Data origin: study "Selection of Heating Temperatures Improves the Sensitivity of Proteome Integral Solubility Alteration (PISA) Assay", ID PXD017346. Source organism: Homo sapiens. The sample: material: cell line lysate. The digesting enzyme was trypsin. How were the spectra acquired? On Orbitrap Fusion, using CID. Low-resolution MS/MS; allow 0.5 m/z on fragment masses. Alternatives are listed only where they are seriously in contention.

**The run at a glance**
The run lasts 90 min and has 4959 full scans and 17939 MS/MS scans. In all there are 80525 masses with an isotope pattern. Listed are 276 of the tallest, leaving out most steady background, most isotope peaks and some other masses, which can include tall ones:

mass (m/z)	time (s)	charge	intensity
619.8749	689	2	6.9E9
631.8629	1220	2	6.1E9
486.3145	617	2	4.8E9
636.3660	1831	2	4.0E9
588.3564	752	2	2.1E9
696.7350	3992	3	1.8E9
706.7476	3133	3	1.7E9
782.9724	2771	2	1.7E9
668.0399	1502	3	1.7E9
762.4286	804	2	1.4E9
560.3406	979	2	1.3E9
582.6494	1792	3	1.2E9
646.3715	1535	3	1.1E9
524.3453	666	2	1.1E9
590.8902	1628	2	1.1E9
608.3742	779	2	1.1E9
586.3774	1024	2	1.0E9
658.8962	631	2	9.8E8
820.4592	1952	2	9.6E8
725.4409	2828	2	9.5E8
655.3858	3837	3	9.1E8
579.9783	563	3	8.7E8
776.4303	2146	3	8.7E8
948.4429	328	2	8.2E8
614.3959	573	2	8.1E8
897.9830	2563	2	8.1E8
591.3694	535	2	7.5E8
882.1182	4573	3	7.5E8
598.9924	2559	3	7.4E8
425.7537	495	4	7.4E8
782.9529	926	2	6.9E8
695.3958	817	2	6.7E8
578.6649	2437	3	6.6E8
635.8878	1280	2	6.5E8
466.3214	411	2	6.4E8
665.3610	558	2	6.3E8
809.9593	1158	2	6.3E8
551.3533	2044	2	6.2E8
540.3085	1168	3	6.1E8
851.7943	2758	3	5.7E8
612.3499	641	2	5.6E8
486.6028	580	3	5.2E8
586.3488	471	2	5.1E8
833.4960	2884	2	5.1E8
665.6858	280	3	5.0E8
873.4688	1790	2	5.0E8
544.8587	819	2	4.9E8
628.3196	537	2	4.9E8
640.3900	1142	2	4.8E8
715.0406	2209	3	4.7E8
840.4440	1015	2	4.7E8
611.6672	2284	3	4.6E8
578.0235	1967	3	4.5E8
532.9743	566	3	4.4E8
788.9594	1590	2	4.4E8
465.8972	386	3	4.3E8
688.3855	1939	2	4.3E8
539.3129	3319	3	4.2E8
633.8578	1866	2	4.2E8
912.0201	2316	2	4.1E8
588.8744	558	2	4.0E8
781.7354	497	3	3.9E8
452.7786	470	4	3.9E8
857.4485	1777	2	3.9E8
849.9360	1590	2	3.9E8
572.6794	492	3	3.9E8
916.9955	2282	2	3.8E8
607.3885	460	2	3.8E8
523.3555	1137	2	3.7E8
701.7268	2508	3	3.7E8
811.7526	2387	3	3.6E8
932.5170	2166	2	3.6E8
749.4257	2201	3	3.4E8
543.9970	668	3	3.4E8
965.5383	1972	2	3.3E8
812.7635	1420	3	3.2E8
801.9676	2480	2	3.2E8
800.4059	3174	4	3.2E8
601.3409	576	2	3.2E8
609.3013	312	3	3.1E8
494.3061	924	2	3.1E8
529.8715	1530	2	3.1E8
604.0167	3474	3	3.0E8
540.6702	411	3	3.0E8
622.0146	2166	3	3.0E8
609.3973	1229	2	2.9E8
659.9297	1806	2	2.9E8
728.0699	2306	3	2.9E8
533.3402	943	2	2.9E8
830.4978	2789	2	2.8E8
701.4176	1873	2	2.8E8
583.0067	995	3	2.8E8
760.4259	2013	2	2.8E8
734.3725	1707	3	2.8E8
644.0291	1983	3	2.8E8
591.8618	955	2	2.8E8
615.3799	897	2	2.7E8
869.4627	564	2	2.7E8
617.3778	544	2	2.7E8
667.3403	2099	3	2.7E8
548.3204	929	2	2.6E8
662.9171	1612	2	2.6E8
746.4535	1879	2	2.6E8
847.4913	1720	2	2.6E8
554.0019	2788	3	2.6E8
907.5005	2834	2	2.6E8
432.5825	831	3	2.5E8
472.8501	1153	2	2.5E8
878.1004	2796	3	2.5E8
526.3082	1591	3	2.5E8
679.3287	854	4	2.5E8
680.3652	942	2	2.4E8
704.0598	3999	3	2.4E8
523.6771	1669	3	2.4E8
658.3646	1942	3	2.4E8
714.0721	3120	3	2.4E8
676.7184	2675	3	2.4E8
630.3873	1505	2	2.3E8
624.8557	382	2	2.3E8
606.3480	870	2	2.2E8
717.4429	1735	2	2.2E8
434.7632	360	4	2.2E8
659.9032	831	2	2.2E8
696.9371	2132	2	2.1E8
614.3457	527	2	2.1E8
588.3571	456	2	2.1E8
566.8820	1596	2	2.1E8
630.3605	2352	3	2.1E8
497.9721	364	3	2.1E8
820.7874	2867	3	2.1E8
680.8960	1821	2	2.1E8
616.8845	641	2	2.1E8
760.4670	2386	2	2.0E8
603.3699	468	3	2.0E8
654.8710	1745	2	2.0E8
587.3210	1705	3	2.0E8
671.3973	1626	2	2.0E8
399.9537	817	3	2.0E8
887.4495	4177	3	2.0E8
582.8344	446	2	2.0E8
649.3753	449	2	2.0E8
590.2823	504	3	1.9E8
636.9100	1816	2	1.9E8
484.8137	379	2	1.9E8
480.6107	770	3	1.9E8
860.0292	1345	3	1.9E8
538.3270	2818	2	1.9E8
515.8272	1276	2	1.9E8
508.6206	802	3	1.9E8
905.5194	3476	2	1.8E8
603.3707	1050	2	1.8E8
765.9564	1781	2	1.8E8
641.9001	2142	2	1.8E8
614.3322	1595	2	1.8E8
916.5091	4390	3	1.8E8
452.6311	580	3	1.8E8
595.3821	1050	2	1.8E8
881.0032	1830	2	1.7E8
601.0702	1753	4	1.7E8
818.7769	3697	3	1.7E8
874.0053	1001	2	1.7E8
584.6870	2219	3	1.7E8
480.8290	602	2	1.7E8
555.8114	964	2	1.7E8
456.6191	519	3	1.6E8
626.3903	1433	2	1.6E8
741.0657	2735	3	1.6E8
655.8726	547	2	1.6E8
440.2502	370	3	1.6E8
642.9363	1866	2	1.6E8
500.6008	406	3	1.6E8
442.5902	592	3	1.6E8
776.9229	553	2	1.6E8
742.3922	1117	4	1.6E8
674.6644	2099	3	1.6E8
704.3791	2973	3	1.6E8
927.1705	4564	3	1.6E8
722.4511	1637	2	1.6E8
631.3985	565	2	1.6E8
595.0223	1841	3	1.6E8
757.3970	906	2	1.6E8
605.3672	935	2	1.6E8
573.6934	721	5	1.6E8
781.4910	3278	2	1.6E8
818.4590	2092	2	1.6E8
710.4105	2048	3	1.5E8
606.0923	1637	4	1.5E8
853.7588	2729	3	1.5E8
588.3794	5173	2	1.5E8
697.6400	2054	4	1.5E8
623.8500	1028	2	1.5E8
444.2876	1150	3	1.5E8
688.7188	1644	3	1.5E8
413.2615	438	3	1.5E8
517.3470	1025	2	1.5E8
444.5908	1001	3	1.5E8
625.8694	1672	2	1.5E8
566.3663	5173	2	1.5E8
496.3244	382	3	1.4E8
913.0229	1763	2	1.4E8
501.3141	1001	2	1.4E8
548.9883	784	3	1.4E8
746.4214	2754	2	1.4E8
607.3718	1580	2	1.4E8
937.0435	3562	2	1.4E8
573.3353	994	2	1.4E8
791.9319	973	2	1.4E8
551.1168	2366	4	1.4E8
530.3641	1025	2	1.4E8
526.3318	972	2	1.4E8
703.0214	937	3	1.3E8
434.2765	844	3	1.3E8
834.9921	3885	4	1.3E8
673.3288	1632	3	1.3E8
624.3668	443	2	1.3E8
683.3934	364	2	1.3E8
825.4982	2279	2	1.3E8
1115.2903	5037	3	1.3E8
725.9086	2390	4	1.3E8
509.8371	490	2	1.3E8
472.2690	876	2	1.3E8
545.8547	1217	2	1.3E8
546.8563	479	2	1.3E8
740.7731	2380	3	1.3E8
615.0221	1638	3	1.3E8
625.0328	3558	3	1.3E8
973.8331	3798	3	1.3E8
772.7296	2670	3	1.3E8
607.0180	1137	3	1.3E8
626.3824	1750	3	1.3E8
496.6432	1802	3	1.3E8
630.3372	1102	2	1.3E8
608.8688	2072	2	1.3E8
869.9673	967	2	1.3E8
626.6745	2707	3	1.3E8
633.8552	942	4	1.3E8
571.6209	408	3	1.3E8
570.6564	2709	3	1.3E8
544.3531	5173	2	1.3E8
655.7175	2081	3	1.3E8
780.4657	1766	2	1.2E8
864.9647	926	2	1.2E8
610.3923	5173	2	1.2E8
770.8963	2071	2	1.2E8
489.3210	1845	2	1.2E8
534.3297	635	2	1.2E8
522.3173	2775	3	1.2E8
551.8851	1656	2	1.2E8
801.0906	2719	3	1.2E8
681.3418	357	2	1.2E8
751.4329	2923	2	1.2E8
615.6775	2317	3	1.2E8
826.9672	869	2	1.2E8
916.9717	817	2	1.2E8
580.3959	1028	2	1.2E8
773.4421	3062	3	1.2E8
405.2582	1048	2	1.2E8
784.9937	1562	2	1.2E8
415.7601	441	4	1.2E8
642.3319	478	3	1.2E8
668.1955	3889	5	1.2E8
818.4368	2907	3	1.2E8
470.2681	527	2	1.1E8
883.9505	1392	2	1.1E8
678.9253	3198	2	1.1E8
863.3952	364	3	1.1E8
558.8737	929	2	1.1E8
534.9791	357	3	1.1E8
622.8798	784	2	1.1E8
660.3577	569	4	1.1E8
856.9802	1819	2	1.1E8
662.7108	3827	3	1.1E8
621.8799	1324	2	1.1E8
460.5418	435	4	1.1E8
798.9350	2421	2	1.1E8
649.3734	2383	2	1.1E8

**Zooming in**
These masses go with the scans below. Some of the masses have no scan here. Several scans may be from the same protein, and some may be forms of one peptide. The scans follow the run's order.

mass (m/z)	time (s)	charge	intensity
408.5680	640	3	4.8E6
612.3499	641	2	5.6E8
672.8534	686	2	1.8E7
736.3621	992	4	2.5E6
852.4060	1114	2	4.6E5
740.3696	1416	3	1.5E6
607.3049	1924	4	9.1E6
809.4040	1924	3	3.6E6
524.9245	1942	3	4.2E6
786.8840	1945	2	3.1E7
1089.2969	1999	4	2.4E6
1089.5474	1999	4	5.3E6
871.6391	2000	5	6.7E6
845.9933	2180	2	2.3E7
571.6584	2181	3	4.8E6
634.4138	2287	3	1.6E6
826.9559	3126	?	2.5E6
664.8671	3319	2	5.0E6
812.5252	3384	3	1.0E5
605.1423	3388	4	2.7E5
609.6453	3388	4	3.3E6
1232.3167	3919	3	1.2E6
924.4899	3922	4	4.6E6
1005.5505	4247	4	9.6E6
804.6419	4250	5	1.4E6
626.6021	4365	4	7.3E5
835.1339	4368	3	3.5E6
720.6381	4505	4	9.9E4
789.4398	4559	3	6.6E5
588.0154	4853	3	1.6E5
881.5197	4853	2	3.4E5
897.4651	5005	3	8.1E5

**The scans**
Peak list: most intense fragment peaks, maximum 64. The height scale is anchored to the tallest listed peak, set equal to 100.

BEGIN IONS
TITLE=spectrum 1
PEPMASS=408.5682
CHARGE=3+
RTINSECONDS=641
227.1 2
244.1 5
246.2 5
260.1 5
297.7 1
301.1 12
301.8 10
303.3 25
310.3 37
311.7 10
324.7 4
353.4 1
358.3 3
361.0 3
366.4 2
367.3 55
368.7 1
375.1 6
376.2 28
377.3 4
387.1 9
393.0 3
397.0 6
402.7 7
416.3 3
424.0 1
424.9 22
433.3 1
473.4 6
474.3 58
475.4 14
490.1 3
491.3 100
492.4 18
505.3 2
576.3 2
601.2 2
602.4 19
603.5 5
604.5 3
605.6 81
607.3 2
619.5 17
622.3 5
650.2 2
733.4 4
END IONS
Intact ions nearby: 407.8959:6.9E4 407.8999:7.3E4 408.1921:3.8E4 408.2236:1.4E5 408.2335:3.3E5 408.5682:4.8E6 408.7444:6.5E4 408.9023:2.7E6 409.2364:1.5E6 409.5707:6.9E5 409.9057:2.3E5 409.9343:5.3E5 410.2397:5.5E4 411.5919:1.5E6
Likeliest peptide: (tmt)-AMGIMDK(tmt)
ID confidence: 95%
Lower-ranked matches: nothing close
From: Nipped-B-like protein (NIPBL, Q6KC79)
Marked peaks:
  491.3 y2
  474.3 y2-17
  367.3 b5(2+)
  376.2 y1
  424.9 b6(2+)
  602.4 b4
  492.4 y2 isotope
  475.4 y2-17 isotope
  301.1 b1
  301.8 b4(2+)
  311.7 y3(2+)
  622.3 y3
  603.5 b4 isotope
  246.2 y2(2+)
  733.4 b5
  377.3 y1 isotope

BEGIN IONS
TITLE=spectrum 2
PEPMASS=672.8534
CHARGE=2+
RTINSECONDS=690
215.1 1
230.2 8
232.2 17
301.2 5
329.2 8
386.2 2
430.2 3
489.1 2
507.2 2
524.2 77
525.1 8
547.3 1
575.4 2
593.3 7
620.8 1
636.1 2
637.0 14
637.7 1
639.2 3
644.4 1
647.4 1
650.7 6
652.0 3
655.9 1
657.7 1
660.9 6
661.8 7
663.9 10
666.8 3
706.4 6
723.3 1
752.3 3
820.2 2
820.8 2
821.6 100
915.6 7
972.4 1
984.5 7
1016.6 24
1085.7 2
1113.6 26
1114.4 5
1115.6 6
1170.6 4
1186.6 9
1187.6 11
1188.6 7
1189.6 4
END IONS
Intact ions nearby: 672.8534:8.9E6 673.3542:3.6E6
Likeliest peptide: (tmt)-VTYIDYEGR
ID confidence: 99%
Lower-ranked matches: nothing close
From: Cleavage and polyadenylation specificity factor subunit 2 (CPSF2, Q9P2I0)
Marked peaks:
  821.6 b5
  524.2 y4
  1113.6 b7
  1016.6 y8
  232.2 y2
  663.9 p-18(2+)
  329.2 b1
  525.1 y4 isotope
  593.3 b3
  984.5 b6
  706.4 b4
  301.2 a1
  1114.4 b7 isotope
  1170.6 b8
  752.3 y6
  430.2 b2
  639.2 y5
  1085.7 a7

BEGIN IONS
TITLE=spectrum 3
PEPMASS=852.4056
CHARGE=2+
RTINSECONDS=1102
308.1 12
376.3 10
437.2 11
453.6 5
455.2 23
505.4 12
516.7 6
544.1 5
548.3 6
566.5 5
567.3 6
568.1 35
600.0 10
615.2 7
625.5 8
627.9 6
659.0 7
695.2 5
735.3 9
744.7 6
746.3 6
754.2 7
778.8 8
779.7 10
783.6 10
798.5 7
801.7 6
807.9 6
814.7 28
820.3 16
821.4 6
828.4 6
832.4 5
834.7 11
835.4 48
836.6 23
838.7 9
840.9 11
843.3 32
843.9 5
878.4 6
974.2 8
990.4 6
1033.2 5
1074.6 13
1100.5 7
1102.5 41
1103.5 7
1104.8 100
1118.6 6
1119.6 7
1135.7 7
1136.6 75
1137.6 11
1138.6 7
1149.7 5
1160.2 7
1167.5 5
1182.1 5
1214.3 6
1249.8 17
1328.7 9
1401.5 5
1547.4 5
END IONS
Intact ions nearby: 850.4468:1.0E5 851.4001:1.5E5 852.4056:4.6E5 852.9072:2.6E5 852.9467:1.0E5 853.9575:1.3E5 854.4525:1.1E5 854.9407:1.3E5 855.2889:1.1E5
Likeliest peptide: not identified

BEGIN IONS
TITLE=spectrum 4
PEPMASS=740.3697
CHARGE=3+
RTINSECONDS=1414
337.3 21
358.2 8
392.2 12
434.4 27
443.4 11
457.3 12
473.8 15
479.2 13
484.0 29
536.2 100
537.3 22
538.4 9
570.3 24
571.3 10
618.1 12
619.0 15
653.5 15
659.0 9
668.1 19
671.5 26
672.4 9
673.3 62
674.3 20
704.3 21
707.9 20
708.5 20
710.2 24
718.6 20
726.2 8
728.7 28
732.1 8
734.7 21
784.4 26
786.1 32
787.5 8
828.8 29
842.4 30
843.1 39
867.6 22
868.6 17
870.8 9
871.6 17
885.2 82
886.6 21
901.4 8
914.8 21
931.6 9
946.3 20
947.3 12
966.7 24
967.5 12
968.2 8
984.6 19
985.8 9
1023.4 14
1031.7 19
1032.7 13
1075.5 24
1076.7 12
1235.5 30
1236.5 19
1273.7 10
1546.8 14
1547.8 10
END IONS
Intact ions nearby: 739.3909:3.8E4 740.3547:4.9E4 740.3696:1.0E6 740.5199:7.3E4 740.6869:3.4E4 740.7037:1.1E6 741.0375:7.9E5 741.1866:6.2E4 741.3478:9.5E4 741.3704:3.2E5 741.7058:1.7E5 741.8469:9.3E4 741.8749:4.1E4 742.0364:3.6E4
Likeliest peptide: (tmt)-QVLTLTVC(cam)EC(cam)LHGSGC(cam)R
ID confidence: 99%
Lower-ranked matches: nothing close
From: Desmoglein-2 (DSG2, Q14126)
Marked peaks:
  536.2 y5
  885.2 b6
  673.3 y6
  786.1 y7
  842.4 b12(2+)
  1235.5 y10
  784.4 b5
  671.5 b4
  966.7 b7-18
  1075.5 y9
  570.3 b3
  867.6 b6-18
  537.3 y5 isotope
  914.8 b14(2+)
  734.7 p-18(3+)
  337.3 y6(2+)
  946.3 y8
  718.6 y12(2+)
  708.5 b10-18(2+)
  674.3 y6 isotope
  1236.5 y10 isotope
  984.6 b7
  668.1 y11(2+)
  473.8 y8(2+)
  1023.4 b16(2+)
  1546.8 b11
  479.2 y4
  618.1 y10(2+)
  947.3 y8 isotope
  392.2 y3
  457.3 b2
  1547.8 b11 isotope
  571.3 b3 isotope
  1273.7 b9
  931.6 y16(2+)
  672.4 b4 isotope
  870.8 b13(2+)
  358.2 b1

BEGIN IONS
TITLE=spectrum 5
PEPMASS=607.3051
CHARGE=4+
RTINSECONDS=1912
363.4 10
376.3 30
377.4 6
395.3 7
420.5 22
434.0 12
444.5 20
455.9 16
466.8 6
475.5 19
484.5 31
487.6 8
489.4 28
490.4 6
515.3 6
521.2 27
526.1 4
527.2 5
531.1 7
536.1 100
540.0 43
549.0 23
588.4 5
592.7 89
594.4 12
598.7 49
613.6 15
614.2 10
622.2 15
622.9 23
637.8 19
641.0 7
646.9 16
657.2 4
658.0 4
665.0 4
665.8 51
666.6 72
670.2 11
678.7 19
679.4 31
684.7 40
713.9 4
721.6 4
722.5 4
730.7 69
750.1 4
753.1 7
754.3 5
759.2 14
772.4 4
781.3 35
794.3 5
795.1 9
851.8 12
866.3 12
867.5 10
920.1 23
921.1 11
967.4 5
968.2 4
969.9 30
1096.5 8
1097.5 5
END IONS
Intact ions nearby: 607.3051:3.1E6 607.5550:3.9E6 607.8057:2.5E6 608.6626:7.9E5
Likeliest peptide: NHQEEDLTEFLC(cam)ANHVLK(tmt)
ID confidence: 99%
Lower-ranked matches: nothing close
From: Protein canopy homolog 3 (CNPY3, Q9BT09)
Marked peaks:
  536.1 y7(2+)
  592.7 y8(2+)
  730.7 y10(2+)
  665.8 y9(2+)
  540.0 b9-18(2+)
  684.7 b17(3+)
  781.3 y11(2+)
  484.5 b8(2+)
  376.3 y1
  969.9 b16(2+)
  489.4 y2
  521.2 y11(3+)
  920.1 b15(2+)
  549.0 b9(2+)
  420.5 y5(2+)
  444.5 y9(3+)
  455.9 y6(2+)
  646.9 b16(3+)
  622.2 b10(2+)
  759.2 b12(2+)
  866.3 b7
  851.8 b14(2+)
  434.0 b7(2+)
  363.4 y4(2+)
  487.6 y10(3+)
  1096.5 b9
  753.1 b6
  490.4 y2 isotope
  377.4 y1 isotope
  1097.5 b9 isotope
  967.4 b8
  794.3 b13(2+)
  754.3 b6 isotope
  588.4 y3

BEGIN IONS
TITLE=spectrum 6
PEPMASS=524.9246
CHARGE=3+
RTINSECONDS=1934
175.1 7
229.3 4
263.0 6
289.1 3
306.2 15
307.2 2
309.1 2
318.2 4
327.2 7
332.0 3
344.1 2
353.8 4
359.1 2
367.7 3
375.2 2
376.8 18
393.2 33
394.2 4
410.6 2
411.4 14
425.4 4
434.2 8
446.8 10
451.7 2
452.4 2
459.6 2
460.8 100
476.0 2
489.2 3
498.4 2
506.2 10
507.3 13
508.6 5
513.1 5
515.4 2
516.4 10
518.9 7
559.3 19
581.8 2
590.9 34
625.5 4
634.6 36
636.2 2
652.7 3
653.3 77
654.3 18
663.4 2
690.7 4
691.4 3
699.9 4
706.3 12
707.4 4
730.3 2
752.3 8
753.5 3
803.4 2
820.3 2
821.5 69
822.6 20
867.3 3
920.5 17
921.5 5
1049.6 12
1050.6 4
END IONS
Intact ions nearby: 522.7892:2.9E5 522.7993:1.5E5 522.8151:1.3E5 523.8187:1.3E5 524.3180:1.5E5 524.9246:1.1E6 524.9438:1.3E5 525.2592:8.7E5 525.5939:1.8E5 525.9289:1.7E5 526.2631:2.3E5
Likeliest peptide: (tmt)-LSEFDVEMSMR
ID confidence: 99%
Lower-ranked matches: nothing close
From: Thimet oligopeptidase (THOP1, P52888)
Marked peaks:
  460.8 b6(2+)
  653.3 y5
  821.5 b5
  634.6 b9(2+)
  590.9 b8(2+)
  393.2 y3
  822.6 b5 isotope
  559.3 b3
  376.8 y6(2+)
  654.3 y5 isotope
  920.5 b6
  306.2 y2
  411.4 b5(2+)
  507.3 y4-17
  706.3 b4
  1049.6 b7
  516.4 b7-18(2+)
  506.2 y4-18
  752.3 y6
  434.2 y7(2+)
  175.1 y1
  327.2 y5(2+)
  921.5 b6 isotope
  1050.6 b7 isotope
  699.9 b10(2+)
  394.2 y3 isotope
  707.4 b4 isotope
  318.2 y5-18(2+)
  867.3 y7
  289.1 y2-17
  753.5 y6 isotope
  375.2 y3-18
  636.2 y5-17
  581.8 b8-18(2+)

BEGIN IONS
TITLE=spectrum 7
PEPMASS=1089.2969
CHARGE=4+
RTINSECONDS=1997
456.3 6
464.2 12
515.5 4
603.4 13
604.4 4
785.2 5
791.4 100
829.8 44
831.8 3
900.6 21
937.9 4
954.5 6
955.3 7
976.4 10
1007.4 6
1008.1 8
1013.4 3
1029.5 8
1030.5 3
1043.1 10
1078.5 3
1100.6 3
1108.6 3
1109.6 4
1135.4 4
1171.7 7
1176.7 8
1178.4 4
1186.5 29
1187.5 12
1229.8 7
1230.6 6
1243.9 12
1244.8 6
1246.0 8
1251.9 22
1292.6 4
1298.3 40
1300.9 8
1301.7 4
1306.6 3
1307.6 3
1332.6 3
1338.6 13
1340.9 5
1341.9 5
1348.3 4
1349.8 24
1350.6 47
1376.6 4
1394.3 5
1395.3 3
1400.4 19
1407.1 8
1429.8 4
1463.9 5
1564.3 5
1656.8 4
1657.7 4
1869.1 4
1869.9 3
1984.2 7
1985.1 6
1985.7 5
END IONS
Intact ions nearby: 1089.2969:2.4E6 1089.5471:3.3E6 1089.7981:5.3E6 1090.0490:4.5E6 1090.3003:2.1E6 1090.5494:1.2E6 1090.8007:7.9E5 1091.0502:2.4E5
Likeliest peptide: (tmt)-LLFPEAEAEAENLPDDK(tmt)PQQPTRPQEQSTGDTMGR
ID confidence: 99%
Lower-ranked matches: nothing close
From: Outer kinetochore KNL1 complex subunit ZWINT (ZWINT, O95229)
Marked peaks:
  791.4 y19(3+)
  829.8 y20(3+) or b5
  1186.5 y19(2+)
  1349.8 y22(2+)
  900.6 b6
  603.4 b3
  464.2 y4
  1243.9 y20(2+)
  1300.9 b10
  1029.5 b7
  1984.2 b16
  1229.8 b9
  1230.6 b9 isotope
  1007.4 y18(2+)
  456.3 b2
  1985.1 b16 isotope
  1340.9 y22-18(2+)
  1429.8 b11
  604.4 b3 isotope
  1301.7 b10 isotope
  1869.1 b15
  1307.6 y12 isotope
  1100.6 b8
  1306.6 y12
  1030.5 b7 isotope

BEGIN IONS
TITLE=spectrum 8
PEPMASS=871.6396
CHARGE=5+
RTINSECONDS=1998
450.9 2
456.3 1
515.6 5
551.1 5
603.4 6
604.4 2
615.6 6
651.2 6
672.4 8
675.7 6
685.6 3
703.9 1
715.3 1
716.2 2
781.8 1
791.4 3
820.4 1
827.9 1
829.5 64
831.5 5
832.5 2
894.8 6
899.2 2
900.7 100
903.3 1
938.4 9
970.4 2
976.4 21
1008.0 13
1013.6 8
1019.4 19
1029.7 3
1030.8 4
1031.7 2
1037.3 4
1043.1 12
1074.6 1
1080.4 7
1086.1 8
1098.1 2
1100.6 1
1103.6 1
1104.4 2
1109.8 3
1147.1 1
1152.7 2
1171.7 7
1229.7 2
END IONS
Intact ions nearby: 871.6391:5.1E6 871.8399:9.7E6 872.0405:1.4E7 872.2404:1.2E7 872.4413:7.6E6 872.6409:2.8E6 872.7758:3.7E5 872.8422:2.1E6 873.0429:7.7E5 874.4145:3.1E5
The same neutral mass as scan 7, at another charge and at about the same time. Recurring here: that scan's b3, b6 and b7.
Likeliest peptide: (tmt)-LLFPEAEAEAENLPDDK(tmt)PQQPTRPQEQSTGDTMGR
ID confidence: 90%
Lower-ranked matches: nothing close
From: Outer kinetochore KNL1 complex subunit ZWINT (ZWINT, O95229)
Marked peaks:
  900.7 b6
  829.5 b5
  672.4 a4 or y18(3+)
  603.4 b3
  1029.7 b7
  604.4 b3 isotope

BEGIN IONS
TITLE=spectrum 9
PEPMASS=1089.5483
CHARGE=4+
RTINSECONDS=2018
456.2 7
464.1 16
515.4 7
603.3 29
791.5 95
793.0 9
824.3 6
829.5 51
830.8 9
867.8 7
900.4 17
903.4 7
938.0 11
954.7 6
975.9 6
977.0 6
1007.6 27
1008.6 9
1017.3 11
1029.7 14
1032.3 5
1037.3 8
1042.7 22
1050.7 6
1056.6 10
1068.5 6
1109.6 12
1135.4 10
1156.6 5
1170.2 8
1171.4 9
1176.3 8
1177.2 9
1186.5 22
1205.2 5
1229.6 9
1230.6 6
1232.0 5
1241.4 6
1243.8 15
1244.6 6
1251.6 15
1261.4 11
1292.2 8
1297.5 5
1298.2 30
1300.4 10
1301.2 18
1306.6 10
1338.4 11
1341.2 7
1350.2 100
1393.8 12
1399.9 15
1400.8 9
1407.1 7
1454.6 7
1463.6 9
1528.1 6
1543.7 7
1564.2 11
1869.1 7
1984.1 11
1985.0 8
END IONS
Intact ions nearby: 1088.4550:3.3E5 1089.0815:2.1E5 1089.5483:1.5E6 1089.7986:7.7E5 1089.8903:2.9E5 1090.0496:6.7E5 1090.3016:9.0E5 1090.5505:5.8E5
Likeliest peptide: (tmt)-LLFPEAEAEAENLPDDK(tmt)PQQPTRPQEQSTGDTMGR at M+1
ID confidence: 95%
Lower-ranked matches: nothing close
From: Outer kinetochore KNL1 complex subunit ZWINT (ZWINT, O95229)
Marked peaks:
  1350.2 y22(2+)
  791.5 y19(3+)
  829.5 b5
  603.3 b3
  1007.6 y18(2+)
  1042.7 y26(3+)
  1186.5 y19(2+)
  1301.2 y21(2+)
  900.4 b6 or y22(3+)
  464.1 y4
  1251.6 y32(3+)
  1243.8 y20(2+)
  1029.7 b7
  1109.6 y28(3+)
  938.0 y23(3+)
  1984.1 b16
  1017.3 b23(3+)
  1306.6 y12
  1463.6 y24(2+)
  1171.4 b17(2+)
  1177.2 y19-18(2+)
  830.8 y15(2+)
  1229.6 b9
  1985.0 b16 isotope
  515.4 b7(2+)
  1543.7 b12
  456.2 b2
  1869.1 b15
  867.8 y21(3+)
  975.9 y24(3+)
  1230.6 b9 isotope
  1528.1 y25(2+)
  824.3 y8

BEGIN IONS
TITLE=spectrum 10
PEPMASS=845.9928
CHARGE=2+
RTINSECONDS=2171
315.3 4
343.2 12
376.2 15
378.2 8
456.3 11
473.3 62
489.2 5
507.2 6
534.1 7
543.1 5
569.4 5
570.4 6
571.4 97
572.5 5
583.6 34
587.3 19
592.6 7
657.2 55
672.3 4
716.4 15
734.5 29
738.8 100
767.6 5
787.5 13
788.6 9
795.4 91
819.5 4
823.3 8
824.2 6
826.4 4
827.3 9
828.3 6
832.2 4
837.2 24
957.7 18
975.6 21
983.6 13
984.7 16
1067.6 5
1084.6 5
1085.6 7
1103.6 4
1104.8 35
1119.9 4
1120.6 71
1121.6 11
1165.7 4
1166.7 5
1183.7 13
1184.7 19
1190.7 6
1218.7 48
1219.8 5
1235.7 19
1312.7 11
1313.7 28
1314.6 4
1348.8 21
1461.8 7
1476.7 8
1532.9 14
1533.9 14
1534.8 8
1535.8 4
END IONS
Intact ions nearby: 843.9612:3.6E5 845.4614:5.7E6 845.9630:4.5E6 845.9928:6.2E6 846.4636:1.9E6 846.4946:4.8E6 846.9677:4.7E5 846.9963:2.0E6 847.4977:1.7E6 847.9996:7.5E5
Likeliest peptide: (tmt)-LLDYLQENPK(tmt)
ID confidence: 99%
Lower-ranked matches: nothing close
From: B-cell lymphoma/leukemia 10 (BCL10, O95999)
Marked peaks:
  571.4 b3
  1120.6 y7
  473.3 y2
  1218.7 b8
  1104.8 b7
  734.5 b4
  837.2 p-18(2+)
  975.6 b6
  1348.8 y9
  587.3 y3
  1235.7 y8
  957.7 y6
  716.4 y4 or b4-18
  376.2 y1
  343.2 b1
  456.3 b2
  1121.6 y7 isotope
  1190.7 a8
  570.4 y3-17
  569.4 y3-18
  572.5 b3 isotope
  1219.8 b8 isotope
  819.5 a5
  1103.6 y7-17
  826.4 y5-18
  315.3 a1

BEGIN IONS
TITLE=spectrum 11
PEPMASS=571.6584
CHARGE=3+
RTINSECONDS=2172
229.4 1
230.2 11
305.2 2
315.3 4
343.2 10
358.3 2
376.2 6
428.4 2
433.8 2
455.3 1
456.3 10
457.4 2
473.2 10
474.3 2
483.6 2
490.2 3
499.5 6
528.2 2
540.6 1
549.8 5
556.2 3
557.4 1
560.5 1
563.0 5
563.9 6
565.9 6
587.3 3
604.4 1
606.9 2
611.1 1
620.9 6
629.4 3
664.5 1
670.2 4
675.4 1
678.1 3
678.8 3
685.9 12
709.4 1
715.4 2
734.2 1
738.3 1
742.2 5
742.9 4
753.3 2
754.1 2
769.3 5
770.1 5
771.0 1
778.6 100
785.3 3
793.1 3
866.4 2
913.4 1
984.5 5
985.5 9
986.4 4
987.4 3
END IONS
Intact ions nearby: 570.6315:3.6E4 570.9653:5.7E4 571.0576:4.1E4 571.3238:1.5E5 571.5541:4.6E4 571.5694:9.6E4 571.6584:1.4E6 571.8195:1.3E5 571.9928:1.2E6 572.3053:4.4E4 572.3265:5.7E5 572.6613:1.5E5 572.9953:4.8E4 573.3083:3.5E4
Compared with scan 10, the neutral mass is about 21.98 Da heavier. The peaks in common include that scan's b1, b2, y1, y2 and y3.
Likeliest peptide: (tmt)-LLDYLQENPK(tmt) and a sodium ion in place of a proton (+21.982 Da), position not fixed by the fragments
ID confidence: 90%
Lower-ranked matches: nothing close
From: B-cell lymphoma/leukemia 10 (BCL10, O95999)
Marked peaks:
  685.9 y9(2+)
  456.3 b2
  343.2 b1
  473.2 y2
  563.9 b7(2+)
  376.2 y1
  315.3 a1
  587.3 y3
  629.4 y8(2+)
  490.2 y6(2+)
  428.4 a2
  433.8 y5(2+)
  474.3 y2 isotope
  866.4 y5
  457.4 b2 isotope

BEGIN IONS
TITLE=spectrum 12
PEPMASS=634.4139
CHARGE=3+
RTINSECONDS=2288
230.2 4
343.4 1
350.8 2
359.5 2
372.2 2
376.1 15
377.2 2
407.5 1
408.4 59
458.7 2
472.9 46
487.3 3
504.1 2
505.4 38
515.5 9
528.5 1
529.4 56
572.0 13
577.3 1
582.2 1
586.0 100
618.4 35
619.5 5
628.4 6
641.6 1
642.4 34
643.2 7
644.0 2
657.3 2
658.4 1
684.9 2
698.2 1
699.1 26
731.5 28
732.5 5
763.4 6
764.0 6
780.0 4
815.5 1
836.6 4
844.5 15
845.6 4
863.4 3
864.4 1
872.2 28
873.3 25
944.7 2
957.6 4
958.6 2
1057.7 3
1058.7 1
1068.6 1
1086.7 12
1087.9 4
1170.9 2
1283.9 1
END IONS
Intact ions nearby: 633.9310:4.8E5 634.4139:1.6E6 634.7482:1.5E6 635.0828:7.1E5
Likeliest peptide: (tmt)-LK(tmt)DEIILIEK(tmt)
ID confidence: 99%
Lower-ranked matches: nothing close
From: Sorting nexin-25 (SNX25, Q9H3E2)
Marked peaks:
  586.0 b6(2+)
  408.4 b3(2+)
  529.4 b5(2+)
  472.9 b4(2+)
  505.4 y2
  618.4 y3
  642.4 b7(2+)
  731.5 y4
  699.1 b8(2+)
  376.1 y1
  844.5 y5
  1086.7 y7
  628.4 p-18(3+)
  763.4 b9(2+)
  732.5 y4 isotope
  619.5 y3 isotope
  957.6 y6
  845.6 y5 isotope
  780.0 y9(2+)
  1087.9 y7 isotope
  1057.7 b5
  487.3 y2-18
  377.2 y1 isotope
  1170.9 b6
  958.6 y6 isotope
  815.5 b3
  1058.7 b5 isotope
  1283.9 b7

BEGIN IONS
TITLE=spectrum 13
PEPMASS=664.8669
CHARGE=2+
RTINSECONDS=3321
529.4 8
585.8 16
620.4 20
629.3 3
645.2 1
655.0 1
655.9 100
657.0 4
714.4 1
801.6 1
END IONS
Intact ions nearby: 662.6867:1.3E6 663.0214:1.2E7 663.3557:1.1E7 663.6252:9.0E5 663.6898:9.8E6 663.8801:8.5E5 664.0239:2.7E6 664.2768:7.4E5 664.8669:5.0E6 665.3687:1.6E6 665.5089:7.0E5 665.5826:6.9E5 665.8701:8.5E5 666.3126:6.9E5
Likeliest peptide: none found

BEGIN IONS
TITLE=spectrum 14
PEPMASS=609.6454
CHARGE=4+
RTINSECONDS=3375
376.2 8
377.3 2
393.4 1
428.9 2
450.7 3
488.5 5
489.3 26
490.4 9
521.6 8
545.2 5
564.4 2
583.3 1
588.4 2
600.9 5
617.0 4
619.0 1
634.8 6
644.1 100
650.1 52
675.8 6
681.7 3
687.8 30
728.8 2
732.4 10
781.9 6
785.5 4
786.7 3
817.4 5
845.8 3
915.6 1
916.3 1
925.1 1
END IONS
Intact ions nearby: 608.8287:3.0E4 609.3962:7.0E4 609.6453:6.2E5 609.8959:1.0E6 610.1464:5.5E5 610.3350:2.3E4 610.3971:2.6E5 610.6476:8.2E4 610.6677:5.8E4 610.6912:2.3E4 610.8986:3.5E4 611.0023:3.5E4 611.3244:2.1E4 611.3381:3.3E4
Likeliest peptide: (tmt)-DLK(tmt)PPNLLLVAGGTVLK(tmt)
ID confidence: 99%
Lower-ranked matches: nothing close
From: Mitogen-activated protein kinase kinase kinase 7 (MAP3K7, O43318)
Marked peaks:
  489.3 y2
  732.4 b9(2+)
  490.4 y2 isotope
  376.2 y1
  785.5 y6-18
  845.8 b12(2+)
  786.7 y6-18 isotope
  377.3 y1 isotope

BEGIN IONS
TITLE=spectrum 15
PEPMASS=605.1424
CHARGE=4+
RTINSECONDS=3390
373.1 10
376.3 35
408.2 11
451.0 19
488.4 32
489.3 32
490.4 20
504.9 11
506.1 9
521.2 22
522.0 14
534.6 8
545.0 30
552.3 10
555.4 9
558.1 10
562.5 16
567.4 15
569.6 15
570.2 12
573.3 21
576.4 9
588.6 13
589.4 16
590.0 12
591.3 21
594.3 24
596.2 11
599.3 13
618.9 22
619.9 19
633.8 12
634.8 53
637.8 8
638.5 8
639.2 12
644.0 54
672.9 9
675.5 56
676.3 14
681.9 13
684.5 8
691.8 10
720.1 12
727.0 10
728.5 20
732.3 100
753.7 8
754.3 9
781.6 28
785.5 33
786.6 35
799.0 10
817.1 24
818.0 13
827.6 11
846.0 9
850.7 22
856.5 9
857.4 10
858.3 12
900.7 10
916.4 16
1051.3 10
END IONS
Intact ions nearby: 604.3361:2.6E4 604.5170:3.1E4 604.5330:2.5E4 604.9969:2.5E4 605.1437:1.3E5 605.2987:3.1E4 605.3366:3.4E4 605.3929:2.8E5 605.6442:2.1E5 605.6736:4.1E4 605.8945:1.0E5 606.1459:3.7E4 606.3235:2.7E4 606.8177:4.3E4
Against scan 14, the neutral mass is about 18.01 Da lighter. Shared peaks include scan 14's b9(2+), y1 and y2.
Likeliest peptide: (tmt)-DLK(tmt)PPNLLLVAGGT(-h2o)VLK(tmt)
ID confidence: 85%
Lower-ranked matches: nothing close
From: Mitogen-activated protein kinase kinase kinase 7 (MAP3K7, O43318)
Marked peaks:
  732.3 b9(2+)
  675.5 b8(2+)
  376.3 y1
  785.5 y6
  489.3 y2
  781.6 b10(2+)
  817.1 b11(2+)
  618.9 b7(2+)
  591.3 y10(2+)
  728.5 y5
  562.5 b6(2+)
  588.6 y3
  856.5 y7
  753.7 y13(2+)

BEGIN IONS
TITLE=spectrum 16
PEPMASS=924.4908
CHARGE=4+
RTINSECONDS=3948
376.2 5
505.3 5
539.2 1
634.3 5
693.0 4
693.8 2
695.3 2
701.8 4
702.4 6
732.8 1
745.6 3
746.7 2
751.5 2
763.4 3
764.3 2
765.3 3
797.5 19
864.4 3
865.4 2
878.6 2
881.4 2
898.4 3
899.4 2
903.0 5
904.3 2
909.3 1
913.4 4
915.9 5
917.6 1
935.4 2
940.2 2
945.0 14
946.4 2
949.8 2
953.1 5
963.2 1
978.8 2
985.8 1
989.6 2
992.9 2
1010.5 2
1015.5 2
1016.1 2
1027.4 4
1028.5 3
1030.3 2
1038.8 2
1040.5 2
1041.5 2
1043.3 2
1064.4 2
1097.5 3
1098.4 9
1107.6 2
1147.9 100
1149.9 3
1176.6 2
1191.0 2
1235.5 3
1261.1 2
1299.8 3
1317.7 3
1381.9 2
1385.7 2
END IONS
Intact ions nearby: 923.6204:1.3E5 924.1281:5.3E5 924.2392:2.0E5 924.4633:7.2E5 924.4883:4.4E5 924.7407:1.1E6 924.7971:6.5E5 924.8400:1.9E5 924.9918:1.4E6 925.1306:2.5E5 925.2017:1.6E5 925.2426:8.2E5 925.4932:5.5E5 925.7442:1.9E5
Likeliest peptide: (tmt)-WDEYGEIIK(tmt)PEDFLVPELQATEEEK(tmt)
ID confidence: 90%
Lower-ranked matches: nothing close
From: Cleavage and polyadenylation specificity factor subunit 2 (CPSF2, Q9P2I0)
Marked peaks:
  634.3 y3
  505.3 y2
  376.2 y1
  701.8 y10(2+)
  864.4 y5
  1097.5 b14(2+)
  763.4 y4
  1235.5 b8
  935.4 y6
  865.4 y5 isotope

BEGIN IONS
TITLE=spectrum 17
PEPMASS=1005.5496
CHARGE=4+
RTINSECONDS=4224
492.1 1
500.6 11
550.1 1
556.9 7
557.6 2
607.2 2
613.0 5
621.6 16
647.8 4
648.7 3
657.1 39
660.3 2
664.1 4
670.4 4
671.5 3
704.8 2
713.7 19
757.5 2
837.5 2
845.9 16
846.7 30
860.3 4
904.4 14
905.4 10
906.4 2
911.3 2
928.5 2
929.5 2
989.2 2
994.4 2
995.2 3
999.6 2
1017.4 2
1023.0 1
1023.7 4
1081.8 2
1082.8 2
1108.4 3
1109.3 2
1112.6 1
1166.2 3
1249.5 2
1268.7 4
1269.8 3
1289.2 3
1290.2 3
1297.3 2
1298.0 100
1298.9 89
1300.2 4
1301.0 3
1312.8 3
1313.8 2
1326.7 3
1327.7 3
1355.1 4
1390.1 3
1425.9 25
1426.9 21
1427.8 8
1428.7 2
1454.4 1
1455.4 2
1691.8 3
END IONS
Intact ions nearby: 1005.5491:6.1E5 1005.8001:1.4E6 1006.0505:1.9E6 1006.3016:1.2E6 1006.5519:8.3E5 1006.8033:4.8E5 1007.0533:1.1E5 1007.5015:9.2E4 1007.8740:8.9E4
Likeliest peptide: (tmt)-VLDLSGNALEALPPGQGLGPAEPPGLPQLQSLNLSGNR
ID confidence: 90%
Lower-ranked matches: nothing close
From: Leucine-rich repeat-containing protein 47 (LRRC47, Q8N1G4)
Marked peaks:
  1298.0 y26(2+)
  657.1 b11(2+)
  1425.9 b12
  1426.9 b12 isotope
  713.7 b12(2+)
  621.6 b10(2+)
  845.9 y16(2+)
  500.6 b8(2+)
  664.1 y12(2+)
  860.3 y8
  670.4 b4
  1326.7 y12
  1108.4 y22(2+)
  1327.7 y12 isotope
  1312.8 b11
  660.3 y6
  928.5 b7
  994.4 y19(2+)
  1313.8 b11 isotope
  929.5 b7 isotope

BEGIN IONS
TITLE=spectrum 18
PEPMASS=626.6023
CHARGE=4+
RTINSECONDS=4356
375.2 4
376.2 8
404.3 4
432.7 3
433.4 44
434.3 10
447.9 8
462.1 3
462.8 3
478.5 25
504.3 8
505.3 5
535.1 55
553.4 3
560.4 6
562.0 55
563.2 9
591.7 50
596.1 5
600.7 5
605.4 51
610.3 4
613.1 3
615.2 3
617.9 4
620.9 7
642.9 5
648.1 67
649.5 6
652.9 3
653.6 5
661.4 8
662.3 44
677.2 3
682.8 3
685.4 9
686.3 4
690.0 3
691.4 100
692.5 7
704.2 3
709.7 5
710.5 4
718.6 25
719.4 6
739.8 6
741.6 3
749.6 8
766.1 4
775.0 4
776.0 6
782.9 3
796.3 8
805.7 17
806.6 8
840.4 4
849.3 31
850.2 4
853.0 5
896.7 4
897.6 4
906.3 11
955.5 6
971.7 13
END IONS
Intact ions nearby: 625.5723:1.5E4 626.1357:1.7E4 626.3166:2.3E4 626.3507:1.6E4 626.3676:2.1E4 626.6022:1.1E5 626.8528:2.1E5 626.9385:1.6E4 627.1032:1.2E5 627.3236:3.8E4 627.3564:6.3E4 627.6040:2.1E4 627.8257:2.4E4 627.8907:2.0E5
Likeliest peptide: (tmt)-LQN(deam)GLQALLISDLSNMEGK(tmt)
ID confidence: 90%
Lower-ranked matches: nothing close
From: Nardilysin (NRDC, O43847)
Marked peaks:
  691.4 b11(2+)
  648.1 b10(2+)
  562.0 y8(2+) or y3
  605.4 y9(2+)
  591.7 b9(2+)
  433.4 y2
  662.3 y10(2+)
  849.3 b14(2+)
  718.6 y11(2+)
  478.5 b7(2+)
  805.7 b13(2+)
  971.7 b16(2+)
  906.3 b15(2+)
  434.3 y2 isotope
  504.3 y7(2+)
  796.3 b13-18(2+)
  376.2 y1
  447.9 y6(2+)
  955.5 b7
  775.0 y12(2+)

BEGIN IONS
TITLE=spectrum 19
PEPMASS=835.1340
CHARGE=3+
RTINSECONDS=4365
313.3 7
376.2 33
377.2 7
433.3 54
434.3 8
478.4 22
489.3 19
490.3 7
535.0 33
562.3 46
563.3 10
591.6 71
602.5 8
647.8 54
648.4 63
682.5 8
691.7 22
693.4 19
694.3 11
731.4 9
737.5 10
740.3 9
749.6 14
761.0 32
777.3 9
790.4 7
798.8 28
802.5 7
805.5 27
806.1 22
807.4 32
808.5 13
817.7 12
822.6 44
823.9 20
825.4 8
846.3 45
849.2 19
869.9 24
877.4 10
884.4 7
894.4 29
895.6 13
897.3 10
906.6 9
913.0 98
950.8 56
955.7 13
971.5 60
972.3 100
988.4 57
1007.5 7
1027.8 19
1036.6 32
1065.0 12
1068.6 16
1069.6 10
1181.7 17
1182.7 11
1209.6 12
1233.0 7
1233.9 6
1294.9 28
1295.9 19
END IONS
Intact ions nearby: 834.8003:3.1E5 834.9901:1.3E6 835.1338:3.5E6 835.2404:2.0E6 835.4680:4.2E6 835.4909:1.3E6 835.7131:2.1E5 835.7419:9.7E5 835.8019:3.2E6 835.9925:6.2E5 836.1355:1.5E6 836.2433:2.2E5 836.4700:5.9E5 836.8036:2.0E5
The same neutral mass as scan 18, at another charge and at about the same time. The peaks in common include scan 18's b9(2+), b10(2+), b11(2+), b13(2+), b14(2+), b16(2+), y1 and y2.
Likeliest peptide: (tmt)-LQN(deam)GLQALLISDLSNMEGK(tmt)
ID confidence: 85%
Lower-ranked matches: (tmt)-LQNGLQ(deam)ALLISDLSNMEGK(tmt) (5%)
Positional isomers that this scan does not fully resolve.
From: Nardilysin (NRDC, O43847)
Marked peaks, taking the likeliest candidate:
  591.6 b9(2+)
  971.5 b16(2+)
  647.8 b10(2+)
  433.3 y2
  562.3 y3
  376.2 y1
  535.0 b8(2+)
  807.4 y5
  894.4 y6
  1294.9 b10
  805.5 b13(2+)
  478.4 b7(2+)
  691.7 b11(2+)
  1295.9 b10 isotope
  693.4 y4
  849.2 b14(2+)
  1181.7 b9
  1068.6 b8
  895.6 y6 isotope
  808.5 y5 isotope
  1065.0 b18(2+)
  1209.6 y9
  1182.7 b9 isotope
  694.3 y4 isotope
  563.3 y3 isotope
  877.4 y6-17
  1069.6 b8 isotope
  434.3 y2 isotope
  682.5 b11-18(2+)
  790.4 y5-17
  1007.5 y7
  884.4 b6
  377.2 y1 isotope

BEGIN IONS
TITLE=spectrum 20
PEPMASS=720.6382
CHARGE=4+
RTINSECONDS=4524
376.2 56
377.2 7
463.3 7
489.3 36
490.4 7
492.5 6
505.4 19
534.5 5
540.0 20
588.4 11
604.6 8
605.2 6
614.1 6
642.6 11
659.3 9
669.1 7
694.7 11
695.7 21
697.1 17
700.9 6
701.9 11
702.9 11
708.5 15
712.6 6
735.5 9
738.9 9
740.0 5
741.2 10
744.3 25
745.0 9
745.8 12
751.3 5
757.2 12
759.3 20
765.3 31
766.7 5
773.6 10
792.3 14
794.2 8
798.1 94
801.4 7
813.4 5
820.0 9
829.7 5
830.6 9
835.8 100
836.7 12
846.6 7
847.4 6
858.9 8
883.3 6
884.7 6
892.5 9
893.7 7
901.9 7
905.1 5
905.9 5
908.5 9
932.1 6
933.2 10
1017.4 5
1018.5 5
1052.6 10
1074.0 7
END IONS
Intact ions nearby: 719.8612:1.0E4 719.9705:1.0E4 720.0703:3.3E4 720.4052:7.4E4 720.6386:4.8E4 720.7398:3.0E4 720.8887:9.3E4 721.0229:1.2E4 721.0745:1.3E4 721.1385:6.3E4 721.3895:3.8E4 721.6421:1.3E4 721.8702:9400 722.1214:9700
Likeliest peptide: (tmt)-SMVLDAYSEYVNNFSTAVAVLK(tmt)
ID confidence: 90%
Lower-ranked matches: nothing close
From: Rho guanine nucleotide exchange factor 10 (ARHGEF10, O15013)
Marked peaks:
  376.2 y1
  489.3 y2
  744.3 b11(2+)
  697.1 y11(2+)
  792.3 b12-18(2+)
  588.4 y3
  1052.6 b17-18(2+)
  892.5 y14(2+)
  659.3 y4
  735.5 b11-18(2+)
  846.6 b6
  377.2 y1 isotope
  490.4 y2 isotope
  801.4 b12(2+)
  932.1 b14(2+)

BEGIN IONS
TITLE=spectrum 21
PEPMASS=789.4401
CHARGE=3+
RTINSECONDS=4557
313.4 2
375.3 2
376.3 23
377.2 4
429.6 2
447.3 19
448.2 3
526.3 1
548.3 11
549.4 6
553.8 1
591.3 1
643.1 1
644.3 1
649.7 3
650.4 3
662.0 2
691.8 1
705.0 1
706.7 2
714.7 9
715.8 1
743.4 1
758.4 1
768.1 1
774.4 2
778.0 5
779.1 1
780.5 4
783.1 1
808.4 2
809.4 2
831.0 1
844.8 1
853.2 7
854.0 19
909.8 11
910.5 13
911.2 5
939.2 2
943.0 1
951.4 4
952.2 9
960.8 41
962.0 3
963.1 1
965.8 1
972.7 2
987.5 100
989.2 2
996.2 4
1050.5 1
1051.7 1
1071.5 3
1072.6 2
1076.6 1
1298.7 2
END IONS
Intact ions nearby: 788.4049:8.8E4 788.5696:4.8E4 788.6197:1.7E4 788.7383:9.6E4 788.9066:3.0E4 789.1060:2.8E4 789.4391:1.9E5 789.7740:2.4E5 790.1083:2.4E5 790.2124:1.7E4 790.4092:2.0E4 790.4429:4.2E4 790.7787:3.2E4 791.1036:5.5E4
Likeliest peptide: (tmt)-QSGIEDLVNIEMFLTAK(tmt)
ID confidence: 99%
Lower-ranked matches: nothing close
From: E3 ubiquitin-protein transferase MAEA (MAEA, Q7L5Y9)
Marked peaks:
  987.5 b16-18(2+)
  960.8 b15(2+)
  376.3 y1
  447.3 y2
  909.8 b14(2+)
  548.3 y3
  714.7 b11(2+)
  951.4 b15-18(2+)
  377.2 y1 isotope
  1071.5 b8
  649.7 b10(2+)
  448.2 y2 isotope
  1072.6 b8 isotope

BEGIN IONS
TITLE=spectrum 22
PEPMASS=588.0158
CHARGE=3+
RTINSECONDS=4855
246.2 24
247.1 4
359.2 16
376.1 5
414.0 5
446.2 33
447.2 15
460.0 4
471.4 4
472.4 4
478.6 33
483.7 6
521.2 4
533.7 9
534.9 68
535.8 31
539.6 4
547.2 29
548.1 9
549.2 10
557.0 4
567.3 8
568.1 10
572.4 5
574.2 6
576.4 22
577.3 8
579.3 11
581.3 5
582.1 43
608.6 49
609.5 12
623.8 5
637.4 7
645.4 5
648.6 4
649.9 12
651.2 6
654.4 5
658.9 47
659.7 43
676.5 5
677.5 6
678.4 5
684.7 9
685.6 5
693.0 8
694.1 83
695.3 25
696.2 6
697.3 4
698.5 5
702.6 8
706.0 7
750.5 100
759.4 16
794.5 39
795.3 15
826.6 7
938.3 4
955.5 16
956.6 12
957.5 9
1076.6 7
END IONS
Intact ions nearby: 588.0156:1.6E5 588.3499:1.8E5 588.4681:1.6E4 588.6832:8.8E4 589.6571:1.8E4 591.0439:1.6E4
Likeliest peptide: (tmt)-QLILEEIFTSLAR
ID confidence: 99%
Lower-ranked matches: nothing close
From: Nipped-B-like protein (NIPBL, Q6KC79)
Marked peaks:
  534.9 b7(2+)
  608.6 b8(2+)
  658.9 b9(2+)
  582.1 p-18(3+)
  794.5 b12(2+)
  446.2 y4
  478.6 b6(2+)
  547.2 y5
  246.2 y2
  759.4 b11(2+)
  955.5 b6
  359.2 y3
  956.6 b6 isotope
  649.9 b9-18(2+)
  548.1 y5 isotope
  533.7 y9(2+)
  702.6 b10(2+) or y12(2+)
  567.3 b3-17
  826.6 b5
  471.4 b2

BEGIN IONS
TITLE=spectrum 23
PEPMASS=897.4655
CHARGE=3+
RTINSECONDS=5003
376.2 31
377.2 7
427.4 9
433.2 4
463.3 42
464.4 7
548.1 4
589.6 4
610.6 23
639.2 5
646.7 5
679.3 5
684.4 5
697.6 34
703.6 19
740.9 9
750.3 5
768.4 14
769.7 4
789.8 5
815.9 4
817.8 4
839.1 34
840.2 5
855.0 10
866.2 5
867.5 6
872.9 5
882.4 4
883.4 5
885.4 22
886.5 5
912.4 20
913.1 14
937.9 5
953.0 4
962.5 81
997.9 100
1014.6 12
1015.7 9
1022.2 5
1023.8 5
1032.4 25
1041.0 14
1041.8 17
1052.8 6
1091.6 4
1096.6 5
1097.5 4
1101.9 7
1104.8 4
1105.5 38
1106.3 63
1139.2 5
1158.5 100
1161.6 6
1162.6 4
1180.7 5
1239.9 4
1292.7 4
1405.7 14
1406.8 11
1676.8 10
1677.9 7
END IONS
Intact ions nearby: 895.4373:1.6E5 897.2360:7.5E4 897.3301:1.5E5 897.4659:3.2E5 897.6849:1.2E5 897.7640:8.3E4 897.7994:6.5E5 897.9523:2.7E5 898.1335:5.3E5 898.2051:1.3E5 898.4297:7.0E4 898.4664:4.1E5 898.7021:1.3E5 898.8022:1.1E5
Likeliest peptide: (tmt)-VSEWDSVEMIGDVFVASFSK(tmt)
ID confidence: 99%
Lower-ranked matches: nothing close
From: Rho guanine nucleotide exchange factor 10 (ARHGEF10, O15013)
Marked peaks:
  997.9 b16(2+)
  1158.5 b19(2+)
  962.5 b15(2+)
  463.3 y2
  1105.5 b18-18(2+)
  839.1 b13(2+)
  697.6 y4
  376.2 y1
  610.6 y3
  912.4 b14(2+)
  703.6 b10(2+)
  1405.7 b10
  1041.0 b17(2+)
  768.4 y5
  1014.6 y7
  1406.8 b10 isotope
  1676.8 b13
  1015.7 y7 isotope
  464.4 y2 isotope
  377.2 y1 isotope
  1677.9 b13 isotope
  1161.6 b8
  867.5 y6
  1096.6 y8-17
  679.3 y4-18
  1292.7 b9
  953.0 b15-18(2+)
  1097.5 y8-17 isotope
  1162.6 b8 isotope

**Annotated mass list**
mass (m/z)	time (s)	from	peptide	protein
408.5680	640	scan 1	(tmt)-AMGIMDK(tmt)	NIPBL
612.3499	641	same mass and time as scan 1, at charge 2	(tmt)-AMGIMDK(tmt)	NIPBL
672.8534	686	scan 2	(tmt)-VTYIDYEGR	CPSF2
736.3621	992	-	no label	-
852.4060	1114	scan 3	no label	-
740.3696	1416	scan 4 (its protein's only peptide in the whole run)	(tmt)-QVLTLTVC(cam)EC(cam)LHGSGC(cam)R	DSG2 (rests on one peptide)
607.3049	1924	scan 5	NHQEEDLTEFLC(cam)ANHVLK(tmt)	CNPY3
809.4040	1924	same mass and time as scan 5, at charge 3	NHQEEDLTEFLC(cam)ANHVLK(tmt)	CNPY3
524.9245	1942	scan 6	(tmt)-LSEFDVEMSMR	THOP1
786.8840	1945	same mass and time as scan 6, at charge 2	(tmt)-LSEFDVEMSMR	THOP1
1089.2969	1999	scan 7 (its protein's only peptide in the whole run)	(tmt)-LLFPEAEAEAENLPDDK(tmt)PQQPTRPQEQSTGDTMGR	ZWINT (rests on one peptide)
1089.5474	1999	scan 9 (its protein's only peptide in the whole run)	(tmt)-LLFPEAEAEAENLPDDK(tmt)PQQPTRPQEQSTGDTMGR at M+1	ZWINT (rests on one peptide)
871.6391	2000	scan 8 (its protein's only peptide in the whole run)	(tmt)-LLFPEAEAEAENLPDDK(tmt)PQQPTRPQEQSTGDTMGR	ZWINT (rests on one peptide)
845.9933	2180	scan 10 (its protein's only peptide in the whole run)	(tmt)-LLDYLQENPK(tmt)	BCL10 (rests on one peptide)
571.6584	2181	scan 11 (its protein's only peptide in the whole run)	(tmt)-LLDYLQENPK(tmt) with a sodium ion in place of a proton (+21.982 Da) (unlocalised)	BCL10 (rests on one peptide)
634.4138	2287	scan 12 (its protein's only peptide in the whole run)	(tmt)-LK(tmt)DEIILIEK(tmt)	SNX25 (rests on one peptide)
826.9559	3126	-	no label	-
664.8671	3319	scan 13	no label	-
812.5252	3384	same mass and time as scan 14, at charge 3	(tmt)-DLK(tmt)PPNLLLVAGGTVLK(tmt)	MAP3K7
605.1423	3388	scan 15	(tmt)-DLK(tmt)PPNLLLVAGGT(-h2o)VLK(tmt)	MAP3K7
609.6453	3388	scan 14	(tmt)-DLK(tmt)PPNLLLVAGGTVLK(tmt)	MAP3K7
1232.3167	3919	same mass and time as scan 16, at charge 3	(tmt)-WDEYGEIIK(tmt)PEDFLVPELQATEEEK(tmt)	CPSF2
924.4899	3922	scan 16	(tmt)-WDEYGEIIK(tmt)PEDFLVPELQATEEEK(tmt)	CPSF2
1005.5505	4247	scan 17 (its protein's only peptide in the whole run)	(tmt)-VLDLSGNALEALPPGQGLGPAEPPGLPQLQSLNLSGNR	LRRC47 (rests on one peptide)
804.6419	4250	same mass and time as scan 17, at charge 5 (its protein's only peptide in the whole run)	(tmt)-VLDLSGNALEALPPGQGLGPAEPPGLPQLQSLNLSGNR	LRRC47 (rests on one peptide)
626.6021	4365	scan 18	(tmt)-LQN(deam)GLQALLISDLSNMEGK(tmt)	NRDC
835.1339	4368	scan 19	(tmt)-LQN(deam)GLQALLISDLSNMEGK(tmt) (site uncertain)	NRDC
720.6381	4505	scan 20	(tmt)-SMVLDAYSEYVNNFSTAVAVLK(tmt)	ARHGEF10
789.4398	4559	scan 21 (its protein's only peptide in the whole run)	(tmt)-QSGIEDLVNIEMFLTAK(tmt)	MAEA (rests on one peptide)
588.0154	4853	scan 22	(tmt)-QLILEEIFTSLAR	NIPBL
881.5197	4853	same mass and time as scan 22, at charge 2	(tmt)-QLILEEIFTSLAR	NIPBL
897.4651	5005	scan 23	(tmt)-VSEWDSVEMIGDVFVASFSK(tmt)	ARHGEF10

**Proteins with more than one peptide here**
- Scans 1 and 22: 2 peptides of Nipped-B-like protein (NIPBL, Q6KC79). These scans cover residues 1250-1256 and 1450-1462 of its 2804 residues.
- Scans 2 and 16: 2 peptides of Cleavage and polyadenylation specificity factor subunit 2 (CPSF2, Q9P2I0). These scans cover residues 473-497 and 535-543 of its 782 residues.
- Scans 20 and 23: 2 peptides of Rho guanine nucleotide exchange factor 10 (ARHGEF10, O15013). These scans cover residues 489-530 of its 1369 residues.